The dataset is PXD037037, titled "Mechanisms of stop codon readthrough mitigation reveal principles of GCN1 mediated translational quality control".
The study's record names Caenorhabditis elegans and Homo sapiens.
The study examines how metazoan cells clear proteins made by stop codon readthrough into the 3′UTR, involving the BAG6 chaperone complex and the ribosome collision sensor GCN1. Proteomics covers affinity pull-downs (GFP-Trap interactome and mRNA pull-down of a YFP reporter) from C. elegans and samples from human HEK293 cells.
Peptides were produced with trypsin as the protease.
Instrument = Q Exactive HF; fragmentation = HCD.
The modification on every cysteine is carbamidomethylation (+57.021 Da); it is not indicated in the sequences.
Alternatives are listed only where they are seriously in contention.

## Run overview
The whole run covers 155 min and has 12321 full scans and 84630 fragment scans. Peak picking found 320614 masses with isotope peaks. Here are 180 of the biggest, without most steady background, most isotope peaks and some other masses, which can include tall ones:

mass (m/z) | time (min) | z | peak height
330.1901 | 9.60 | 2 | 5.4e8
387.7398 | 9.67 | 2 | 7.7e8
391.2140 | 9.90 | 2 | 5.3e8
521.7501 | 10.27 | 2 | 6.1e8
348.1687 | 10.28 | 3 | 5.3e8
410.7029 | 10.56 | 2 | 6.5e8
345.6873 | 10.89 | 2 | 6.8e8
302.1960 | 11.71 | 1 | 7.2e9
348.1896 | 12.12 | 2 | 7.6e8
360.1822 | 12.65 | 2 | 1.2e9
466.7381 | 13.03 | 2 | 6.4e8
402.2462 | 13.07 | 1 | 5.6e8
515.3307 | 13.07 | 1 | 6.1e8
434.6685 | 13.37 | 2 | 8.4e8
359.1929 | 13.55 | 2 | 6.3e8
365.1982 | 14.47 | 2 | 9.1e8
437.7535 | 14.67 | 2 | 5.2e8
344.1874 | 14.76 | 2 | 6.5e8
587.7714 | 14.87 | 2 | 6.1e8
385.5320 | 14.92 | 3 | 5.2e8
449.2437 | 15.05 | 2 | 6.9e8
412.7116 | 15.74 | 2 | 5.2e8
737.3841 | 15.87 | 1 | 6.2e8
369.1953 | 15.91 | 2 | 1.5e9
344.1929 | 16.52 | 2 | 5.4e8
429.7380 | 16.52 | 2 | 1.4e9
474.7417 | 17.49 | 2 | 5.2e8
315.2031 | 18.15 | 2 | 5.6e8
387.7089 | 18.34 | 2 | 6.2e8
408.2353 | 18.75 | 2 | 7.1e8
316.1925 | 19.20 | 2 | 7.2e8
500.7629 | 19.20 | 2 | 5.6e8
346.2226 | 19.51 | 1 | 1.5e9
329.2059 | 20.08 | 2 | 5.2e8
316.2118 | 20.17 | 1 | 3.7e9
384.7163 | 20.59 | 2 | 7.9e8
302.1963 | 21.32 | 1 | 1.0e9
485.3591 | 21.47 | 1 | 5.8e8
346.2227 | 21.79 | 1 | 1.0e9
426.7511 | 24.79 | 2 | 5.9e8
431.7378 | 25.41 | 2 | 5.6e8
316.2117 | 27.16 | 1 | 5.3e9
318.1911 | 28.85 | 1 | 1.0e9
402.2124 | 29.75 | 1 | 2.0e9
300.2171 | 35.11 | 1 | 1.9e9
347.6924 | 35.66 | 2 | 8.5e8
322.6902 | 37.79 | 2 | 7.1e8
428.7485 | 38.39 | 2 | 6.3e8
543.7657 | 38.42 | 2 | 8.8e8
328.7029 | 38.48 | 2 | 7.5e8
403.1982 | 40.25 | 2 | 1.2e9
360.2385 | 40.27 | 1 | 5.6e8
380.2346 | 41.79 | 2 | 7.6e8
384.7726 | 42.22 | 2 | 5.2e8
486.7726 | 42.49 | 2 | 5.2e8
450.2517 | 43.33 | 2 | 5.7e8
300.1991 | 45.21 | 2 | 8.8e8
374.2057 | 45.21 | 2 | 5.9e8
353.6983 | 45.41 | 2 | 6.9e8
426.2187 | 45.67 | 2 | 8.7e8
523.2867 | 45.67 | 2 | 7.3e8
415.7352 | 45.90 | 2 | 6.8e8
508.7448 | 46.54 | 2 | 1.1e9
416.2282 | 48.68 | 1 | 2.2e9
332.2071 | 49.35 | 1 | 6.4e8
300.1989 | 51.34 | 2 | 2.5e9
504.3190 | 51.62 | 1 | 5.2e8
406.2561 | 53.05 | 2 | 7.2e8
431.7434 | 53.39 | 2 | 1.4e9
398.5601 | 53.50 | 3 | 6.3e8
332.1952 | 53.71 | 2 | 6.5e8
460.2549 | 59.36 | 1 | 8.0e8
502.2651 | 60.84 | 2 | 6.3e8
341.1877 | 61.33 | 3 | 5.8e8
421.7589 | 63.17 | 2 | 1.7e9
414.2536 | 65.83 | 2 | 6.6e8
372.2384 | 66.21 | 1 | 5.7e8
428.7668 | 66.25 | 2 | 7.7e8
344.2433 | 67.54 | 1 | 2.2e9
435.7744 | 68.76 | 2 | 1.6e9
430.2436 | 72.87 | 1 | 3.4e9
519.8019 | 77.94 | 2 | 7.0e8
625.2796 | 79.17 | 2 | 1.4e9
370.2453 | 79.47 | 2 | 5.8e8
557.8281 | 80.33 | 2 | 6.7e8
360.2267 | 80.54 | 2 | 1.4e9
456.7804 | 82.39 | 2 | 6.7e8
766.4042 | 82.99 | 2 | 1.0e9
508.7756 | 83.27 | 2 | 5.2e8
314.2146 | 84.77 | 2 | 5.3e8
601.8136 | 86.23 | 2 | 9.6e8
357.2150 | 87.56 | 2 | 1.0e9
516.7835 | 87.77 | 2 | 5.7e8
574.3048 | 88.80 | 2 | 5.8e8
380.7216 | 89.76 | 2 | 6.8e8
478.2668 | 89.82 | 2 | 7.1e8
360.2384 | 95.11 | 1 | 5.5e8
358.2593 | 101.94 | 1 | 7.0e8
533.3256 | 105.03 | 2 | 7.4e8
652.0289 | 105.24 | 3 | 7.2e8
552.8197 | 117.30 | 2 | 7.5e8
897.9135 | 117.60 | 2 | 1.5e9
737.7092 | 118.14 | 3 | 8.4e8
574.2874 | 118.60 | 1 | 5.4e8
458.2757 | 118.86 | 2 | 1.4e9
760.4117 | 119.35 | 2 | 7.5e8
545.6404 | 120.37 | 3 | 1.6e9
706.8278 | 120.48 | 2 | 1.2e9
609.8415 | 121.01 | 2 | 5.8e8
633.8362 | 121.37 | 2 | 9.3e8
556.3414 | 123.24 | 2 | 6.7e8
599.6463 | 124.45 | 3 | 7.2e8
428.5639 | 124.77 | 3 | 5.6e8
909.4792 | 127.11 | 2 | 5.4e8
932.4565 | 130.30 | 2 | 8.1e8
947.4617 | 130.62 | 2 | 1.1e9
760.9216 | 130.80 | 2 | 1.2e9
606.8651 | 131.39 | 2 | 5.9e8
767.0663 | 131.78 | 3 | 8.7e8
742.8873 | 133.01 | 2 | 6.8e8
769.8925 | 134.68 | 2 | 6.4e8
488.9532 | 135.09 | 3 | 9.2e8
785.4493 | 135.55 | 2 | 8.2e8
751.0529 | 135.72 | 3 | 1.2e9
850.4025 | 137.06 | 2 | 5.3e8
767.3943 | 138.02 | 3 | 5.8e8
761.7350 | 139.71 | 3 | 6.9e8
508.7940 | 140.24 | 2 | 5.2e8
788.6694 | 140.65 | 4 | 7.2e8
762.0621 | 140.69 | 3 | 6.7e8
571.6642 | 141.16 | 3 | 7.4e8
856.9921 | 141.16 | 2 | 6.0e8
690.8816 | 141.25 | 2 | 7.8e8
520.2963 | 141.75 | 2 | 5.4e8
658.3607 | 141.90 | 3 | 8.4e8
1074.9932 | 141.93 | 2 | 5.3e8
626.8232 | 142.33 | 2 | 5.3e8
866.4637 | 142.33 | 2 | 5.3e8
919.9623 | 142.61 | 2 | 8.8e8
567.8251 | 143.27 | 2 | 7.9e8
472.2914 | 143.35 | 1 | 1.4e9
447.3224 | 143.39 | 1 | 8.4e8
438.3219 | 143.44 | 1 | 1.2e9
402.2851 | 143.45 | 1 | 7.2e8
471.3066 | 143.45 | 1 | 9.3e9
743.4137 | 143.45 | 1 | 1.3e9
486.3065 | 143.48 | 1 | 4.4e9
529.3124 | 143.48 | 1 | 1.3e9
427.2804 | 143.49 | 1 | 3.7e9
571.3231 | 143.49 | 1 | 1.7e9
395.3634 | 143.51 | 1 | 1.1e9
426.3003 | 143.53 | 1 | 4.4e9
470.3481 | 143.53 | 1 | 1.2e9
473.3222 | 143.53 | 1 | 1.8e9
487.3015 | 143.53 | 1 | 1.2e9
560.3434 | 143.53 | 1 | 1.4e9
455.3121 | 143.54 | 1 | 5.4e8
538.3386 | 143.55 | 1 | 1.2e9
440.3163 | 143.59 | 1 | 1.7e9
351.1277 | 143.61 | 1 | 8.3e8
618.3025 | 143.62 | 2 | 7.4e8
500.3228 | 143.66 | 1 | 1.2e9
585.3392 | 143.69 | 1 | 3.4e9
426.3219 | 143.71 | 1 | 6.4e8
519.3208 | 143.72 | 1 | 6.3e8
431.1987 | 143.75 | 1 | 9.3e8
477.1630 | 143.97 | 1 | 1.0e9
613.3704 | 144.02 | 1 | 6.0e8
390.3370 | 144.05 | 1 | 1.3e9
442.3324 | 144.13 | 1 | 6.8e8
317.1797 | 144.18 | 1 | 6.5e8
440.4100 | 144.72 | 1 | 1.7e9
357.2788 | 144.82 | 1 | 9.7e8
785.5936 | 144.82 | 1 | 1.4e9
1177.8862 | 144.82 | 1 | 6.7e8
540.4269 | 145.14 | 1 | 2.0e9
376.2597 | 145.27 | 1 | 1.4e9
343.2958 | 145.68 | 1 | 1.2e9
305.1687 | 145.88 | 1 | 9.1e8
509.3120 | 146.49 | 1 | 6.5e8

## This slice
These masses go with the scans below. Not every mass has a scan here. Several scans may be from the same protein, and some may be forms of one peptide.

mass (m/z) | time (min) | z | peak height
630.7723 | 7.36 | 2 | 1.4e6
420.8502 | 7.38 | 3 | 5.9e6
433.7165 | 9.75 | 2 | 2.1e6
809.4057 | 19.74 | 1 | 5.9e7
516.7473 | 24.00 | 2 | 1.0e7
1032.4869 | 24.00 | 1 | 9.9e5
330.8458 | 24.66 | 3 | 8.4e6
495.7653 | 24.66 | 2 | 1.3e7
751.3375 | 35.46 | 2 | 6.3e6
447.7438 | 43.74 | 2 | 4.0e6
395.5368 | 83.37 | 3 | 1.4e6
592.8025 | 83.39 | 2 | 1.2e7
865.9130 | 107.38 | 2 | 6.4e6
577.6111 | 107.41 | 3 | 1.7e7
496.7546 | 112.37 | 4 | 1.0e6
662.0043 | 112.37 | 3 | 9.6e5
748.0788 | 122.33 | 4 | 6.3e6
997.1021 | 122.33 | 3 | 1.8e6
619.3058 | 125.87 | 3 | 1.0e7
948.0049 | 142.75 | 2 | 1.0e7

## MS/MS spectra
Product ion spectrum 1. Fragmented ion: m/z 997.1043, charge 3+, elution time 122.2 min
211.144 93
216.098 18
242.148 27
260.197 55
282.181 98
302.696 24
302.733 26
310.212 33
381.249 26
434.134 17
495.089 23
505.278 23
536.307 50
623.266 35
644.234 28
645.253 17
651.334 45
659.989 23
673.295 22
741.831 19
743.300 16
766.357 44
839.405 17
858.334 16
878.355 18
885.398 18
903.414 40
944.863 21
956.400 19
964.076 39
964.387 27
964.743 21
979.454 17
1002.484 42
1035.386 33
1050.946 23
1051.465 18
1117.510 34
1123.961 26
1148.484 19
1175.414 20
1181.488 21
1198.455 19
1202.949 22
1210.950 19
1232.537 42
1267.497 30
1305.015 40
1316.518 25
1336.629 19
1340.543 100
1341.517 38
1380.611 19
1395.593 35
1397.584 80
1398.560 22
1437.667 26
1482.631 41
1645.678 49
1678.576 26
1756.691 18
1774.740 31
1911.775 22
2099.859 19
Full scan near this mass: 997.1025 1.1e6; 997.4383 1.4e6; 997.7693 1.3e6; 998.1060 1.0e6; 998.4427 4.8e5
Fragment annotation: 260.197 (y(2) +LK); 536.307 (y(4) +FE); 651.334 (y(5) +D); 766.357 (y(6) +D); 903.414 (y(7) +H); 1002.484 (y(8) +V); 1117.510 (y(9) +D); 1232.537 (y(10) +D); 1395.593 (y(11) +Y); 1482.631 (y(12) +S); 741.831 (y(12)++); 1645.678 (y(13) +Y); 1774.740 (y(14) +E); 1911.775 (y(15) +H); 956.400 (y(15)++); 2099.859 (y(17) +ST); 1123.961 (y(18)++ +F); 1181.488 (y(19)++ +D); 1305.015 (y(21)++ +SC); 1340.543 (y(22)++ +A); 964.076 (y(24)+++ +PI); 310.212 (b(3) +VPI); 381.249 (b(4) +A); 885.398 (y(7)-H2O); 211.144 (internal-PI); 282.181 (internal-PIA); 434.134 (internal-ASCD)
Peptide call: VPIASCDFSTHEYSYDDVHDDFELK
Confidence: near certain
Not ruled out: none
From: Putative glucosylceramidase 3 (gba-3, G5ECR8)

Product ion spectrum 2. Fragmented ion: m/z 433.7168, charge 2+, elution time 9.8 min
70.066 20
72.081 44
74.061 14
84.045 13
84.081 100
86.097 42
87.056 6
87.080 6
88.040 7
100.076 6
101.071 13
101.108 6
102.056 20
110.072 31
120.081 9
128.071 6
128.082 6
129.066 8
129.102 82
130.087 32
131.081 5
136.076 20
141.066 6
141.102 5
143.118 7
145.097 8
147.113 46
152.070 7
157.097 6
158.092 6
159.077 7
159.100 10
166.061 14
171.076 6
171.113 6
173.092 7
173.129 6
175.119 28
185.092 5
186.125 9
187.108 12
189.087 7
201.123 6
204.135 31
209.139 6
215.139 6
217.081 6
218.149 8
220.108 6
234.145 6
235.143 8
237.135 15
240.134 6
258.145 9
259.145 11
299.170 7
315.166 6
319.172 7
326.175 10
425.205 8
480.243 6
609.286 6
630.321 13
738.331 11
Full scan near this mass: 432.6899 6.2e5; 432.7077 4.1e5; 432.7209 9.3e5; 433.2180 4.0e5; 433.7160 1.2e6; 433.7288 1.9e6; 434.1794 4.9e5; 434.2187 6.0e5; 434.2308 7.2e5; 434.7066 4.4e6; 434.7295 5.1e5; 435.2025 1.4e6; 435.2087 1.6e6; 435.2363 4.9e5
Fragment annotation: 147.113 (y(1) +K); 204.135 (y(2) +G); 480.243 (y(4) +FE); 609.286 (y(5) +E); 738.331 (y(6) +E); 258.145 (b(2) +KE); 129.102 (y(1)-H2O); 130.087 (y(1)-NH3); 186.125 (y(2)-H2O); 187.108 (y(2)-NH3); 315.166 (y(3)-H2O); 240.134 (b(2)-H2O); 101.108 (a(1)); 425.205 (p-NH3++); 84.045 (imm E-H2O); 84.081 (imm K-NH3); 102.056 (imm E); 120.081 (imm F)
Peptide call: KEEFEGK
Confidence: near certain
Not ruled out: none
From: RRM domain-containing protein (hrpu-2, G4SPY0)

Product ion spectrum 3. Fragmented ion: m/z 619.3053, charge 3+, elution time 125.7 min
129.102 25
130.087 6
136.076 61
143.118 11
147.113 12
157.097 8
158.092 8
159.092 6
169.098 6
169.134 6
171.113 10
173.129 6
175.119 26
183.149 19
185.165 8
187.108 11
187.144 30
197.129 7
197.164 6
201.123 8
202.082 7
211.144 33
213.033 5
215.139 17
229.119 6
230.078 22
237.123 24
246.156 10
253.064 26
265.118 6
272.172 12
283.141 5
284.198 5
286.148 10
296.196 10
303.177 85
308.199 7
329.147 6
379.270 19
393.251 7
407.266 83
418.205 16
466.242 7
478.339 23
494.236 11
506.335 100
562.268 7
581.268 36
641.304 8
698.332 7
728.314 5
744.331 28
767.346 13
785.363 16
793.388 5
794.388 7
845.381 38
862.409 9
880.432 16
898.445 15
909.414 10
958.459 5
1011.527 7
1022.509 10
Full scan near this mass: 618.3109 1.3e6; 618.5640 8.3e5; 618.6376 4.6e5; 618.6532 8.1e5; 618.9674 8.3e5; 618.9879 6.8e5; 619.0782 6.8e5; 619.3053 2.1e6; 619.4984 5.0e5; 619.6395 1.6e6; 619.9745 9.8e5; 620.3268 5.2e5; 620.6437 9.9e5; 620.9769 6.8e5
Fragment annotation: 175.119 (y(1) +R); 303.177 (y(2) +Q); 418.205 (y(3) +D); 581.268 (y(4) +Y); 744.331 (y(5) +Y); 845.381 (y(6) +T); 958.459 (y(7) +L); 157.097 (b(2) +GV); 494.236 (b(5) +EAH); 641.304 (b(6) +F); 698.332 (b(7) +G); 785.363 (b(8) +S); 898.445 (b(9) +L); 1011.527 (b(10) +L); 158.092 (y(1)-NH3); 286.148 (y(2)-NH3); 767.346 (b(8)-H2O); 880.432 (b(9)-H2O); 129.102 (a(2)); 466.242 (a(5)); 173.129 (internal-SL-CO); 187.144 (internal-LT-CO); 197.129 (internal-LT-H2O); 201.123 (internal-SL); 215.139 (internal-LT); 229.119 (internal-VE); 237.123 (internal-TY-CO); 265.118 (internal-TY); 136.076 (imm Y)
Peptide call: GVEAHFGSLLTYYDQR
Confidence: near certain
Not ruled out: none
From: RRM domain-containing protein (hrpu-2, G4SPY0)

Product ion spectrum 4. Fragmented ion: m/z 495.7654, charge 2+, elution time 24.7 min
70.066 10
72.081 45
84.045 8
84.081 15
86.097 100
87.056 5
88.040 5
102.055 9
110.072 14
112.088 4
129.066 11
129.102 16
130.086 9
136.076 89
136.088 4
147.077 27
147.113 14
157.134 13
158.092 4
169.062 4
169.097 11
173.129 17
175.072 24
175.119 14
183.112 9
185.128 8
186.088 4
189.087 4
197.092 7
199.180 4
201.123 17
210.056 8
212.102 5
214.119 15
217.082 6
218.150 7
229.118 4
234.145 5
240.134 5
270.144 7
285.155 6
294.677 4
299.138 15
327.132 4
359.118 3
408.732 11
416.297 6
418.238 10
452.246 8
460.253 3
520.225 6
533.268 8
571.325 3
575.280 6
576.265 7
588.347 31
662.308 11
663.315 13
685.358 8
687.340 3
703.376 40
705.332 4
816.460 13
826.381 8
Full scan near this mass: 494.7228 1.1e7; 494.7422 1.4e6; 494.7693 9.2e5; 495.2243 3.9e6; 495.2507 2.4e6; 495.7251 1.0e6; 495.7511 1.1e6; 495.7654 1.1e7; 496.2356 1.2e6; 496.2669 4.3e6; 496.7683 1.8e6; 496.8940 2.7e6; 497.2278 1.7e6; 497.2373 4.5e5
Fragment annotation: 147.113 (y(1) +K); 416.297 (y(3) +RL); 588.347 (y(5) +GD); 294.677 (y(5)++); 703.376 (y(6) +D); 816.460 (y(7) +L); 408.732 (y(7)++); 452.246 (y(8)++ +S); 175.072 (b(2) +SS); 129.102 (y(1)-H2O); 130.086 (y(1)-NH3); 571.325 (y(5)-NH3); 685.358 (y(6)-H2O); 270.144 (b(3)-H2O); 147.077 (a(2)); 84.081 (imm K-NH3); 86.097 (imm L/I); 88.040 (imm D); 112.088 (imm R-NH3)
Peptide call: SSLDGDRLK
Confidence: near certain
Not ruled out: none
From: Putative glucosylceramidase 3 (gba-3, G5ECR8)

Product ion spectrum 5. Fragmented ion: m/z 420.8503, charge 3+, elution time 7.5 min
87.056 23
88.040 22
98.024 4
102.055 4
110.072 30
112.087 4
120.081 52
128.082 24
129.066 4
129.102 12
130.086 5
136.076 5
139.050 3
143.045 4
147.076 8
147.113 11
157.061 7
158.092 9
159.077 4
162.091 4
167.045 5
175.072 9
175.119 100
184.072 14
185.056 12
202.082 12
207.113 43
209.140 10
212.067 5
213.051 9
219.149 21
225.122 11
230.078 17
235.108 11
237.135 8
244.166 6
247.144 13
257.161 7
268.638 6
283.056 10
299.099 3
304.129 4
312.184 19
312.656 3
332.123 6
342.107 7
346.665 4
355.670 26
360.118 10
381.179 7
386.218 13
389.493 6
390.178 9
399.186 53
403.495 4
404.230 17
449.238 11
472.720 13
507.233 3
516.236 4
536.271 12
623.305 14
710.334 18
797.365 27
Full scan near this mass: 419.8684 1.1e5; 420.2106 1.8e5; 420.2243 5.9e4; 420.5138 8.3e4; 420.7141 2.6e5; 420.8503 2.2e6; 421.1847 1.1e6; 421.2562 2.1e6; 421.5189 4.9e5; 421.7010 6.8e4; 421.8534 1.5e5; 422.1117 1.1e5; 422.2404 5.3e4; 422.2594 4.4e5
Fragment annotation: 175.119 (y(1) +R); 449.238 (y(3) +HH); 225.122 (y(3)++); 536.271 (y(4) +S); 268.638 (y(4)++); 623.305 (y(5) +S); 710.334 (y(6) +S); 355.670 (y(6)++); 797.365 (y(7) +S); 399.186 (y(7)++); 472.720 (y(8)++ +F); 516.236 (y(9)++ +S); 230.078 (b(2) +ND); 158.092 (y(1)-NH3); 346.665 (y(6)-H2O++); 390.178 (y(7)-H2O++); 507.233 (y(9)-H2O++); 212.067 (b(2)-H2O); 213.051 (b(2)-NH3); 299.099 (b(3)-H2O); 87.056 (a(1)); 202.082 (a(2)); 147.076 (internal-SS-CO); 157.061 (internal-SS-H2O); 175.072 (internal-SS); 207.113 (internal-SF-CO); 235.108 (internal-SF); 88.040 (imm D); 110.072 (imm H); 112.087 (imm R-NH3); 120.081 (imm F)
Peptide call: NDSFSSSSHHR
Confidence: near certain
Not ruled out: none
From: RRM domain-containing protein (hrpu-2, G4SPY0)

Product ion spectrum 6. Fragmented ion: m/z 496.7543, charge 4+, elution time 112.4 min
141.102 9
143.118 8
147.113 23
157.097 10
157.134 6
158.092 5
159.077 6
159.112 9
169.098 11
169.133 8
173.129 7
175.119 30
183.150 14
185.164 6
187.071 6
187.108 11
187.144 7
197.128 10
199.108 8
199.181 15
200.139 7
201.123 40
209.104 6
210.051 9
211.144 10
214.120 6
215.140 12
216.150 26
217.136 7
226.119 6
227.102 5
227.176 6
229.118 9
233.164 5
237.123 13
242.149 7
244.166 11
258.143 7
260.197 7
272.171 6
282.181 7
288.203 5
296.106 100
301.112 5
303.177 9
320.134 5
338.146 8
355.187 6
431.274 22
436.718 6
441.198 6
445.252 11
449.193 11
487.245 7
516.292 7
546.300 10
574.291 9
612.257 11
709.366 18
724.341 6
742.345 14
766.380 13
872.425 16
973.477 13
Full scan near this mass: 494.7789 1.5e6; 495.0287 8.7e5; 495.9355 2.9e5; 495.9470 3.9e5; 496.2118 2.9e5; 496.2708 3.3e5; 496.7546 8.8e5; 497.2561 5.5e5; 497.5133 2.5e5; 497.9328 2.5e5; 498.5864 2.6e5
Against scan 3, the neutral mass is about 128.09 Da heavier. Recurring here: that scan's b(2). Shifted by that mass: scan 3's y(2) to 431.274 (y(3) here), y(3) to 546.300 (y(4) here), y(4) to 709.366 (y(5) here), y(5) to 872.425 (y(6) here), y(6) to 973.477 (y(7) here).
Fragment annotation: 147.113 (y(1) +K); 431.274 (y(3) +QR); 546.300 (y(4) +D); 709.366 (y(5) +Y); 355.187 (y(5)++); 237.123 (y(5)+++); 872.425 (y(6) +Y); 436.718 (y(6)++); 973.477 (y(7) +T); 487.245 (y(7)++); 157.097 (b(2) +GV); 258.143 (a(3)); 320.134 (internal-EAH-H2O); 338.146 (internal-EAH)
Peptide call: GVEAHFGSLLTYYDQRK
Confidence: very likely
Not ruled out: none
From: RRM domain-containing protein (hrpu-2, G4SPY0)

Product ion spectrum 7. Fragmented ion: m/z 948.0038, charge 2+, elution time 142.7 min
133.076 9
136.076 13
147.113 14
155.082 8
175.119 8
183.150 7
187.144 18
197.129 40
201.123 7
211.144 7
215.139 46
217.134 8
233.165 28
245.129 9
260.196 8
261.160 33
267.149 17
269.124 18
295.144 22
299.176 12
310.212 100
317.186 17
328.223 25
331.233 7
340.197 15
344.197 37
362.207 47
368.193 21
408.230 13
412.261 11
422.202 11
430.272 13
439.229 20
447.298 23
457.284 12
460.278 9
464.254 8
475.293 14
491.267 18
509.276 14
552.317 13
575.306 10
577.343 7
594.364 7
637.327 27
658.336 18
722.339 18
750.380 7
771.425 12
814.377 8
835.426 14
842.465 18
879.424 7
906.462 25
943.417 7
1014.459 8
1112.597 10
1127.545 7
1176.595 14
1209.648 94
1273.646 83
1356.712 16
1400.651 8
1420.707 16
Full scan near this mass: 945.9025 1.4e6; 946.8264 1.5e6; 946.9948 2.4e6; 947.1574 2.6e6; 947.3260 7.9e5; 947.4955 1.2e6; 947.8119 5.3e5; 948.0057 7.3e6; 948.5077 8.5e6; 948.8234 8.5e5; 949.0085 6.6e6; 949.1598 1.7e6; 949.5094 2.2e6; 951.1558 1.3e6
Fragment annotation: 147.113 (y(1) +K); 260.196 (y(2) +L); 331.233 (y(3) +A); 460.278 (y(4) +E); 575.306 (y(5) +D); 722.339 (y(6) +M[+15.9949]); 835.426 (y(7) +I); 906.462 (y(8) +A); 1176.595 (y(11) +GNV); 1273.646 (y(12) +P); 637.327 (y(12)++); 1420.707 (y(13) +F); 215.139 (b(2) +LT); 328.223 (b(3) +L); 475.293 (b(4) +F); 658.336 (y(6)-CH4SO); 771.425 (y(7)-CH4SO); 842.465 (y(8)-CH4SO); 1112.597 (y(11)-CH4SO); 1209.648 (y(12)-CH4SO); 1356.712 (y(13)-CH4SO); 197.129 (b(2)-H2O); 310.212 (b(3)-H2O); 457.284 (b(4)-H2O); 187.144 (a(2)); 447.298 (a(4)); 155.082 (internal-PG); 217.134 (internal-FP-CO); 233.165 (internal-LF-CO); 245.129 (internal-FP); 261.160 (internal-LF); 267.149 (internal-FF-CO); 269.124 (internal-PGN); 295.144 (internal-FF); 344.197 (internal-TLF-H2O); 362.207 (internal-TLF); 368.193 (internal-PGNV); 408.230 (internal-LFF); 439.229 (internal-PGNVA); 509.276 (internal-TLFF); 552.317 (internal-PGNVAI)
Peptide call: LTLFFPGNVAIM[+15.9949]DEALK
Confidence: near certain
Not ruled out: none
From: RRM domain-containing protein (hrpu-2, G4SPY0)

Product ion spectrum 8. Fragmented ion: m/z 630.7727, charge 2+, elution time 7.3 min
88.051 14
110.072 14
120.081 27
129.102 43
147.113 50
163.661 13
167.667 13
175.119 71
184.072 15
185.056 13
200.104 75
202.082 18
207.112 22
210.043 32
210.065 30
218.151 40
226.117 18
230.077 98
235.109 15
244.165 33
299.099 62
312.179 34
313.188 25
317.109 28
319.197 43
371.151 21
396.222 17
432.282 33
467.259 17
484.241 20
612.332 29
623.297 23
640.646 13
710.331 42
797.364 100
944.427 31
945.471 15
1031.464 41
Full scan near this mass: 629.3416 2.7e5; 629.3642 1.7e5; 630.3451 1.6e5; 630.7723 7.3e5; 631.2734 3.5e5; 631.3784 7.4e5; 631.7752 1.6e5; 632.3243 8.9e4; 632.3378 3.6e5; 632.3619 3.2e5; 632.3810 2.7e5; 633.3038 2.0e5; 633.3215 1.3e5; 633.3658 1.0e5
The same neutral mass as scan 5, in a different charge state and at about the same time. Recurring here: scan 5's b(2), y(1), y(5), y(6) and y(7).
Fragment annotation: 175.119 (y(1) +R); 312.179 (y(2) +H); 623.297 (y(5) +SSH); 710.331 (y(6) +S); 797.364 (y(7) +S); 944.427 (y(8) +F); 1031.464 (y(9) +S); 230.077 (b(2) +ND); 317.109 (b(3) +S); 299.099 (b(3)-H2O); 202.082 (a(2)); 207.112 (internal-SF-CO); 235.109 (internal-SF); 110.072 (imm H); 120.081 (imm F)
Peptide call: NDSFSSSSHHR
Confidence: near certain
Not ruled out: none
From: RRM domain-containing protein (hrpu-2, G4SPY0)

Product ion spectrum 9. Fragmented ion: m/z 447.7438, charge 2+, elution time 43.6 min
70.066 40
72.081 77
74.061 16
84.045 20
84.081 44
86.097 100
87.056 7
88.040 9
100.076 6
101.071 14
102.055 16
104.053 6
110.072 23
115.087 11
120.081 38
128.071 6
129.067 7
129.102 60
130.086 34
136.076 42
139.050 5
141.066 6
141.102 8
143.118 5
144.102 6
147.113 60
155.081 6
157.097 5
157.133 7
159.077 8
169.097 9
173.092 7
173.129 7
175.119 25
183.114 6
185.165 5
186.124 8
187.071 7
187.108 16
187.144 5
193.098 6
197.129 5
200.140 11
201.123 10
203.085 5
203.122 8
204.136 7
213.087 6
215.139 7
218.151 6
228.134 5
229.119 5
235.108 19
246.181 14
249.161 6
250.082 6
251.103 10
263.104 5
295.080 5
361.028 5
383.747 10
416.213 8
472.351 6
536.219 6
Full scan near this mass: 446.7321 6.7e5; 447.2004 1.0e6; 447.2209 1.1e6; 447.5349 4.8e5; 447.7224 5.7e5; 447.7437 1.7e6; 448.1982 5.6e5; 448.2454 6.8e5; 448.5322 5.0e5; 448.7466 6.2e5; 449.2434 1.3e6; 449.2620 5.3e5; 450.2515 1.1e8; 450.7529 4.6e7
Fragment annotation: 147.113 (y(1) +K); 246.181 (y(2) +V); 472.351 (y(4) +LI); 295.080 (b(2) +M[+31.9898]M); 536.219 (b(4) +QL); 129.102 (y(1)-H2O); 130.086 (y(1)-NH3); 72.081 (imm V); 84.045 (imm Q-NH3); 84.081 (imm K-NH3); 86.097 (imm L/I); 101.071 (imm Q); 104.053 (imm M)
Peptide call: M[+31.9898]MQLIVK
Confidence: likely
Not ruled out: MM[+31.9898]QLIVK (long shot)
From: RRM domain-containing protein (hrpu-2, G4SPY0)

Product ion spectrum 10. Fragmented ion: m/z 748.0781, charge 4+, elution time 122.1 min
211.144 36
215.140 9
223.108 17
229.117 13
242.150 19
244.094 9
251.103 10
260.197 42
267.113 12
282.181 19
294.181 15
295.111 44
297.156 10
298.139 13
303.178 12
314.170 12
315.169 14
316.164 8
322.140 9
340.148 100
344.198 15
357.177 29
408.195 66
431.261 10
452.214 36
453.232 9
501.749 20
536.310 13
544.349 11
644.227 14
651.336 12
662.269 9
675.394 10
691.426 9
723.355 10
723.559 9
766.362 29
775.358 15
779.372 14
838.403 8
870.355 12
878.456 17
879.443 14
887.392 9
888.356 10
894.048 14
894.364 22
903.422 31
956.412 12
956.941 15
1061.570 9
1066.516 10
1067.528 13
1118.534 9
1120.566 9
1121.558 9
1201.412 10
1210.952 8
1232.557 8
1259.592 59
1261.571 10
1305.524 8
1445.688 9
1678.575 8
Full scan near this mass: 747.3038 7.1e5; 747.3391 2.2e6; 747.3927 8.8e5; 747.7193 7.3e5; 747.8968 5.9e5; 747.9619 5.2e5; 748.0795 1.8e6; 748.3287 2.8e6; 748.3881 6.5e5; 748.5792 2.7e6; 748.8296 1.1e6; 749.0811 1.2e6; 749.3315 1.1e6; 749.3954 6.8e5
Same neutral mass as scan 1, at another charge and at about the same time. Recurring here: that scan's y(2), y(4), y(5), y(6), y(7), y(10) and y(15)++.
Fragment annotation: 260.197 (y(2) +LK); 536.310 (y(4) +FE); 651.336 (y(5) +D); 766.362 (y(6) +D); 903.422 (y(7) +H); 452.214 (y(7)++); 501.749 (y(8)++ +V); 1232.557 (y(10) +DD); 956.412 (y(15)++); 870.355 (y(21)+++); 282.181 (internal-PIA)
Peptide call: VPIASCDFSTHEYSYDDVHDDFELK
Confidence: very likely
Not ruled out: none
From: Putative glucosylceramidase 3 (gba-3, G5ECR8)

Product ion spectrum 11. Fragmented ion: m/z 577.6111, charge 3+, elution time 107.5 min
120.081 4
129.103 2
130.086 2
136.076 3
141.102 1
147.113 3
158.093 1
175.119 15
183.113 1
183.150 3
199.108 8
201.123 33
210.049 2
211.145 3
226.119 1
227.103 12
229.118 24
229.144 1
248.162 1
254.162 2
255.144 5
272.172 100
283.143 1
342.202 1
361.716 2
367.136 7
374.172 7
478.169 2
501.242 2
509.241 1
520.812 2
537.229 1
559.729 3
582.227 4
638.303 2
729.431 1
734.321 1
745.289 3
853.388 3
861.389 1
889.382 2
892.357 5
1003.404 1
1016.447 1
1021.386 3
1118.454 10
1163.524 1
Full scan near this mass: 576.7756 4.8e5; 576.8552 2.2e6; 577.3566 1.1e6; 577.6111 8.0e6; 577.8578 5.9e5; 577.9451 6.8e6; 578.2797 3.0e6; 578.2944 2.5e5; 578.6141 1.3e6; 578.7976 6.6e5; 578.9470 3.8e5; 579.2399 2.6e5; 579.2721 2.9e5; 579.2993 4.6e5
Fragment annotation: 175.119 (y(1) +R); 272.172 (y(2) +P); 501.242 (y(5) +GGD); 638.303 (y(6) +H); 853.388 (y(8) +SQ); 1016.447 (y(9) +Y); 1163.524 (y(10) +F); 229.118 (b(2) +DL); 342.202 (b(3) +I); 158.093 (y(1)-NH3); 254.162 (y(2)-H2O); 255.144 (y(2)-NH3); 201.123 (a(2)); 183.150 (internal-IP-CO); 199.108 (internal-PE-CO); 211.145 (internal-IP); 227.103 (internal-PE); 367.136 (internal-HGGD); 374.172 (internal-PEF); 120.081 (imm F); 136.076 (imm Y)
Peptide call: DLIPEFYSQHGGDPR
Confidence: near certain
Not ruled out: none
From: RRM domain-containing protein (hrpu-2, G4SPY0)

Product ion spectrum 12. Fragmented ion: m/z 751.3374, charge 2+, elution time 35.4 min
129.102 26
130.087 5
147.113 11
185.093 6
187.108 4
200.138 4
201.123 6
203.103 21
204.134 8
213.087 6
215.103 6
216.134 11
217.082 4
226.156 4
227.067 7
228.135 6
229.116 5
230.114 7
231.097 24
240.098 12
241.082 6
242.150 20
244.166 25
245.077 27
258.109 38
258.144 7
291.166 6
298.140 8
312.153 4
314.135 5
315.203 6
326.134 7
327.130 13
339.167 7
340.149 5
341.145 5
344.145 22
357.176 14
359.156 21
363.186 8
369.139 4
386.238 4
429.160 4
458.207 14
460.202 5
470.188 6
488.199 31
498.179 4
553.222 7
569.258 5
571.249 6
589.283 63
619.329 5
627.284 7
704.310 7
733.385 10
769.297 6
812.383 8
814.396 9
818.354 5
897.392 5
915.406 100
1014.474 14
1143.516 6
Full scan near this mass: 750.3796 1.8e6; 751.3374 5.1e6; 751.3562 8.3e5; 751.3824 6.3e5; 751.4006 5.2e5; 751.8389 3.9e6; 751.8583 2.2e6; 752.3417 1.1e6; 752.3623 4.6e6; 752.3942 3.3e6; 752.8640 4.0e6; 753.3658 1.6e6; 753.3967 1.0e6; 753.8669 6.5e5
Fragment annotation: 147.113 (y(1) +K); 363.186 (y(3) +SE); 589.283 (y(5) +PE); 704.310 (y(6) +D); 818.354 (y(7) +N); 915.406 (y(8) +P); 458.207 (y(8)++); 1014.474 (y(9) +V); 1143.516 (y(10) +E); 231.097 (b(2) +TE); 359.156 (b(3) +Q); 488.199 (b(4) +E); 129.102 (y(1)-H2O); 130.087 (y(1)-NH3); 258.144 (y(2)-H2O); 344.145 (y(6)-NH3++); 897.392 (y(8)-H2O); 627.284 (y(11)-H2O++); 213.087 (b(2)-H2O); 341.145 (b(3)-H2O); 470.188 (b(4)-H2O); 569.258 (b(5)-H2O); 203.103 (a(2)); 460.202 (a(4)); 217.082 (internal-ES); 230.114 (internal-EQ-CO); 240.098 (internal-EQ-H2O); 258.109 (internal-EQ); 314.135 (internal-PES); 327.130 (internal-PND); 339.167 (internal-QEV-H2O); 357.176 (internal-QEV); 429.160 (internal-DPES); 553.222 (internal-PNDPE)
Peptide call: TEQEVPNDPESEK
Confidence: near certain
Not ruled out: none
From: RRM domain-containing protein (hrpu-2, G4SPY0)

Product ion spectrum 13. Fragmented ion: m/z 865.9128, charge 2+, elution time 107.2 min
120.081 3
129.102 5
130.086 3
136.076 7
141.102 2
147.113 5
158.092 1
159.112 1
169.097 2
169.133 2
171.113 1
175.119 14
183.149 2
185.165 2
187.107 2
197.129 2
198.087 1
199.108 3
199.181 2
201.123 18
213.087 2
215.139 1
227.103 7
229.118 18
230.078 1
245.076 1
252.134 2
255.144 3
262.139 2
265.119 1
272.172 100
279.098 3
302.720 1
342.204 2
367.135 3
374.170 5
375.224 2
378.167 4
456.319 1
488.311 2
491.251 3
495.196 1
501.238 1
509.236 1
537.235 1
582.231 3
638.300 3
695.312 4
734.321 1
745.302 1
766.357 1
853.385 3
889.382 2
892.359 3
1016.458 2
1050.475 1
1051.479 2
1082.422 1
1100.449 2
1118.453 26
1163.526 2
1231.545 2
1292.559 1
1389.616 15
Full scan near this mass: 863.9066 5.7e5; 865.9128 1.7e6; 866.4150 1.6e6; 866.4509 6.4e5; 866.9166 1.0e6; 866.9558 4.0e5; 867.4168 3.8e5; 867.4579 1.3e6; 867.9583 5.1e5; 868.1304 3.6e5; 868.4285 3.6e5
The same neutral mass as scan 11, at another charge and at about the same time. Recurring here: that scan's b(3), y(1), y(2), y(5), y(6), y(8), y(9) and y(10).
Fragment annotation: 175.119 (y(1) +R); 272.172 (y(2) +P); 501.238 (y(5) +GGD); 638.300 (y(6) +H); 766.357 (y(7) +Q); 853.385 (y(8) +S); 1016.458 (y(9) +Y); 1163.526 (y(10) +F); 1292.559 (y(11) +E); 1389.616 (y(12) +P); 695.312 (y(12)++); 229.118 (b(2) +DL); 342.204 (b(3) +I); 158.092 (y(1)-NH3); 255.144 (y(2)-NH3); 201.123 (a(2)); 199.108 (internal-PE-CO); 213.087 (internal-DP); 227.103 (internal-PE); 230.078 (internal-GGD); 367.135 (internal-HGGD); 374.170 (internal-PEF); 537.235 (internal-PEFY); 120.081 (imm F); 136.076 (imm Y)
Peptide call: DLIPEFYSQHGGDPR
Confidence: near certain
Not ruled out: none
From: RRM domain-containing protein (hrpu-2, G4SPY0)

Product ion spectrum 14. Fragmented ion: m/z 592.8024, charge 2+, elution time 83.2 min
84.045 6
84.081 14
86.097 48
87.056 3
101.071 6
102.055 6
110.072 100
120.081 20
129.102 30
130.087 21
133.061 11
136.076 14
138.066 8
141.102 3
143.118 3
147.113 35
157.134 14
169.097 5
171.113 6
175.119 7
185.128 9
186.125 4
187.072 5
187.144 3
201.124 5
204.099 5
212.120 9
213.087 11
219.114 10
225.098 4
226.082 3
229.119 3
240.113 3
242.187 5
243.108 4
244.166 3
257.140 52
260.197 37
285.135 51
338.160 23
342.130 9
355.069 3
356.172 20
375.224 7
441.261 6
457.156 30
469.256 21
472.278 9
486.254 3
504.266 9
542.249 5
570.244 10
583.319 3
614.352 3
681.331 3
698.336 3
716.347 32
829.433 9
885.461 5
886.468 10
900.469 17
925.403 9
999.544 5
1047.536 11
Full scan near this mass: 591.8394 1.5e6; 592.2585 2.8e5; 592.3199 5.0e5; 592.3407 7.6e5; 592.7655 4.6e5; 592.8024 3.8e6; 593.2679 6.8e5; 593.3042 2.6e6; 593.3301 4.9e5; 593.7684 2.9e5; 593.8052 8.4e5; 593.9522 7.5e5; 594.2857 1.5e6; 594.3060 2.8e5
Fragment annotation: 147.113 (y(1) +K); 260.197 (y(2) +L); 375.224 (y(3) +D); 504.266 (y(4) +E); 716.347 (y(6) +PD); 829.433 (y(7) +L); 900.469 (y(8) +A); 1047.536 (y(9) +F); 285.135 (b(2) +HF); 356.172 (b(3) +A); 469.256 (b(4) +L); 681.331 (b(6) +PD); 925.403 (b(8) +ED); 129.102 (y(1)-H2O); 130.087 (y(1)-NH3); 242.187 (y(2)-H2O); 486.254 (y(4)-H2O); 698.336 (y(6)-H2O); 338.160 (b(3)-H2O); 257.140 (a(2)); 441.261 (a(4)); 157.134 (internal-AL-CO); 185.128 (internal-AL); 201.124 (internal-DL-CO); 213.087 (internal-PD); 219.114 (internal-FA); 229.119 (internal-DL); 342.130 (internal-PDE); 457.156 (internal-PDED); 570.244 (internal-PDEDL); 84.045 (imm E-H2O); 84.081 (imm K-NH3); 86.097 (imm L/I); 102.055 (imm E); 110.072 (imm H); 120.081 (imm F)
Peptide call: HFALPDEDLK
Confidence: near certain
Not ruled out: none
From: Putative glucosylceramidase 3 (gba-3, G5ECR8)

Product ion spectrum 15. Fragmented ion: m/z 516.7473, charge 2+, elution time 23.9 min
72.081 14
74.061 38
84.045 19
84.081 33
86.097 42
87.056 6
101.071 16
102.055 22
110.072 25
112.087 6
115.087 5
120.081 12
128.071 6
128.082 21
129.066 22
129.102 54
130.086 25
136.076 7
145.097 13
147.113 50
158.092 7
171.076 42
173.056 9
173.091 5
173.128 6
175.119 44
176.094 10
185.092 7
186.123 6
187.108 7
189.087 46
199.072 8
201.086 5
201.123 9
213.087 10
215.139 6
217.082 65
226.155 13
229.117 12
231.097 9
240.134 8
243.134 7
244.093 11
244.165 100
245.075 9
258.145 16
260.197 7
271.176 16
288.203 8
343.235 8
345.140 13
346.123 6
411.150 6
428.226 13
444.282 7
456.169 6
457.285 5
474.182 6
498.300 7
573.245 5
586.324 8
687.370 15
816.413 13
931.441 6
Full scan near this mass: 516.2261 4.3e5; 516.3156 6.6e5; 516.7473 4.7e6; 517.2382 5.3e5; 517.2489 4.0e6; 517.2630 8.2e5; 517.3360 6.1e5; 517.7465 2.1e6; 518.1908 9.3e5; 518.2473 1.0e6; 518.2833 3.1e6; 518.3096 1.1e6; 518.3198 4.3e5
Fragment annotation: 147.113 (y(1) +K); 244.165 (y(2) +P); 343.235 (y(3) +V); 457.285 (y(4) +N); 586.324 (y(5) +E); 687.370 (y(6) +T); 816.413 (y(7) +E); 931.441 (y(8) +D); 217.082 (b(2) +TD); 346.123 (b(3) +E); 129.102 (y(1)-H2O); 130.086 (y(1)-NH3); 226.155 (y(2)-H2O); 199.072 (b(2)-H2O); 74.061 (a(1)); 189.087 (a(2)); 345.140 (internal-TEN); 474.182 (internal-ETEN); 72.081 (imm V); 84.045 (imm E-H2O); 84.081 (imm K-NH3); 87.056 (imm N); 102.055 (imm E)
Peptide call: TDETENVPK
Confidence: near certain
Not ruled out: none
From: RRM domain-containing protein (hrpu-2, G4SPY0)

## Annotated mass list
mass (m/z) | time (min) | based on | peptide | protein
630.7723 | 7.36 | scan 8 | NDSFSSSSHHR | hrpu-2
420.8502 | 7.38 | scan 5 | NDSFSSSSHHR | hrpu-2
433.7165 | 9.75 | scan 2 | KEEFEGK | hrpu-2
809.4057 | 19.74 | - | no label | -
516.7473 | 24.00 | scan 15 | TDETENVPK | hrpu-2
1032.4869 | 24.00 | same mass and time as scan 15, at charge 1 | TDETENVPK | hrpu-2
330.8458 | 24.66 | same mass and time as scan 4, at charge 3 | SSLDGDRLK | gba-3
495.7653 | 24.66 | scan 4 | SSLDGDRLK | gba-3
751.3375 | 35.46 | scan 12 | TEQEVPNDPESEK | hrpu-2
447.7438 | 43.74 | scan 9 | M[+31.9898]MQLIVK (site uncertain) | hrpu-2
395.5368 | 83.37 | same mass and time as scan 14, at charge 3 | HFALPDEDLK | gba-3
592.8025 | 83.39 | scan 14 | HFALPDEDLK | gba-3
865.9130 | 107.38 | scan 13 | DLIPEFYSQHGGDPR | hrpu-2
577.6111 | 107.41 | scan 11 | DLIPEFYSQHGGDPR | hrpu-2
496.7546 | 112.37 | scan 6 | GVEAHFGSLLTYYDQRK | hrpu-2
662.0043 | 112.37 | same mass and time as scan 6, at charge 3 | GVEAHFGSLLTYYDQRK | hrpu-2
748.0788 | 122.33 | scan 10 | VPIASCDFSTHEYSYDDVHDDFELK | gba-3
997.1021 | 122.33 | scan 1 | VPIASCDFSTHEYSYDDVHDDFELK | gba-3
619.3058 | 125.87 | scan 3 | GVEAHFGSLLTYYDQR | hrpu-2
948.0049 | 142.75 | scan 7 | LTLFFPGNVAIM[+15.9949]DEALK | hrpu-2

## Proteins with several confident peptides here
- Scans 1, 4, 10 and 14: 3 peptides of Putative glucosylceramidase 3 (gba-3, G5ECR8). These scans cover residues 65-73 and 147-181 of its 522 residues.
- Scans 2, 3, 5, 6, 7, 8, 9, 11, 12, 13 and 15: 9 peptides of RRM domain-containing protein (hrpu-2, G4SPY0). These scans cover residues 2-23, 35-49, 311-327, 354-360, 371-377, 468-484 and 606-616 of its 678 residues.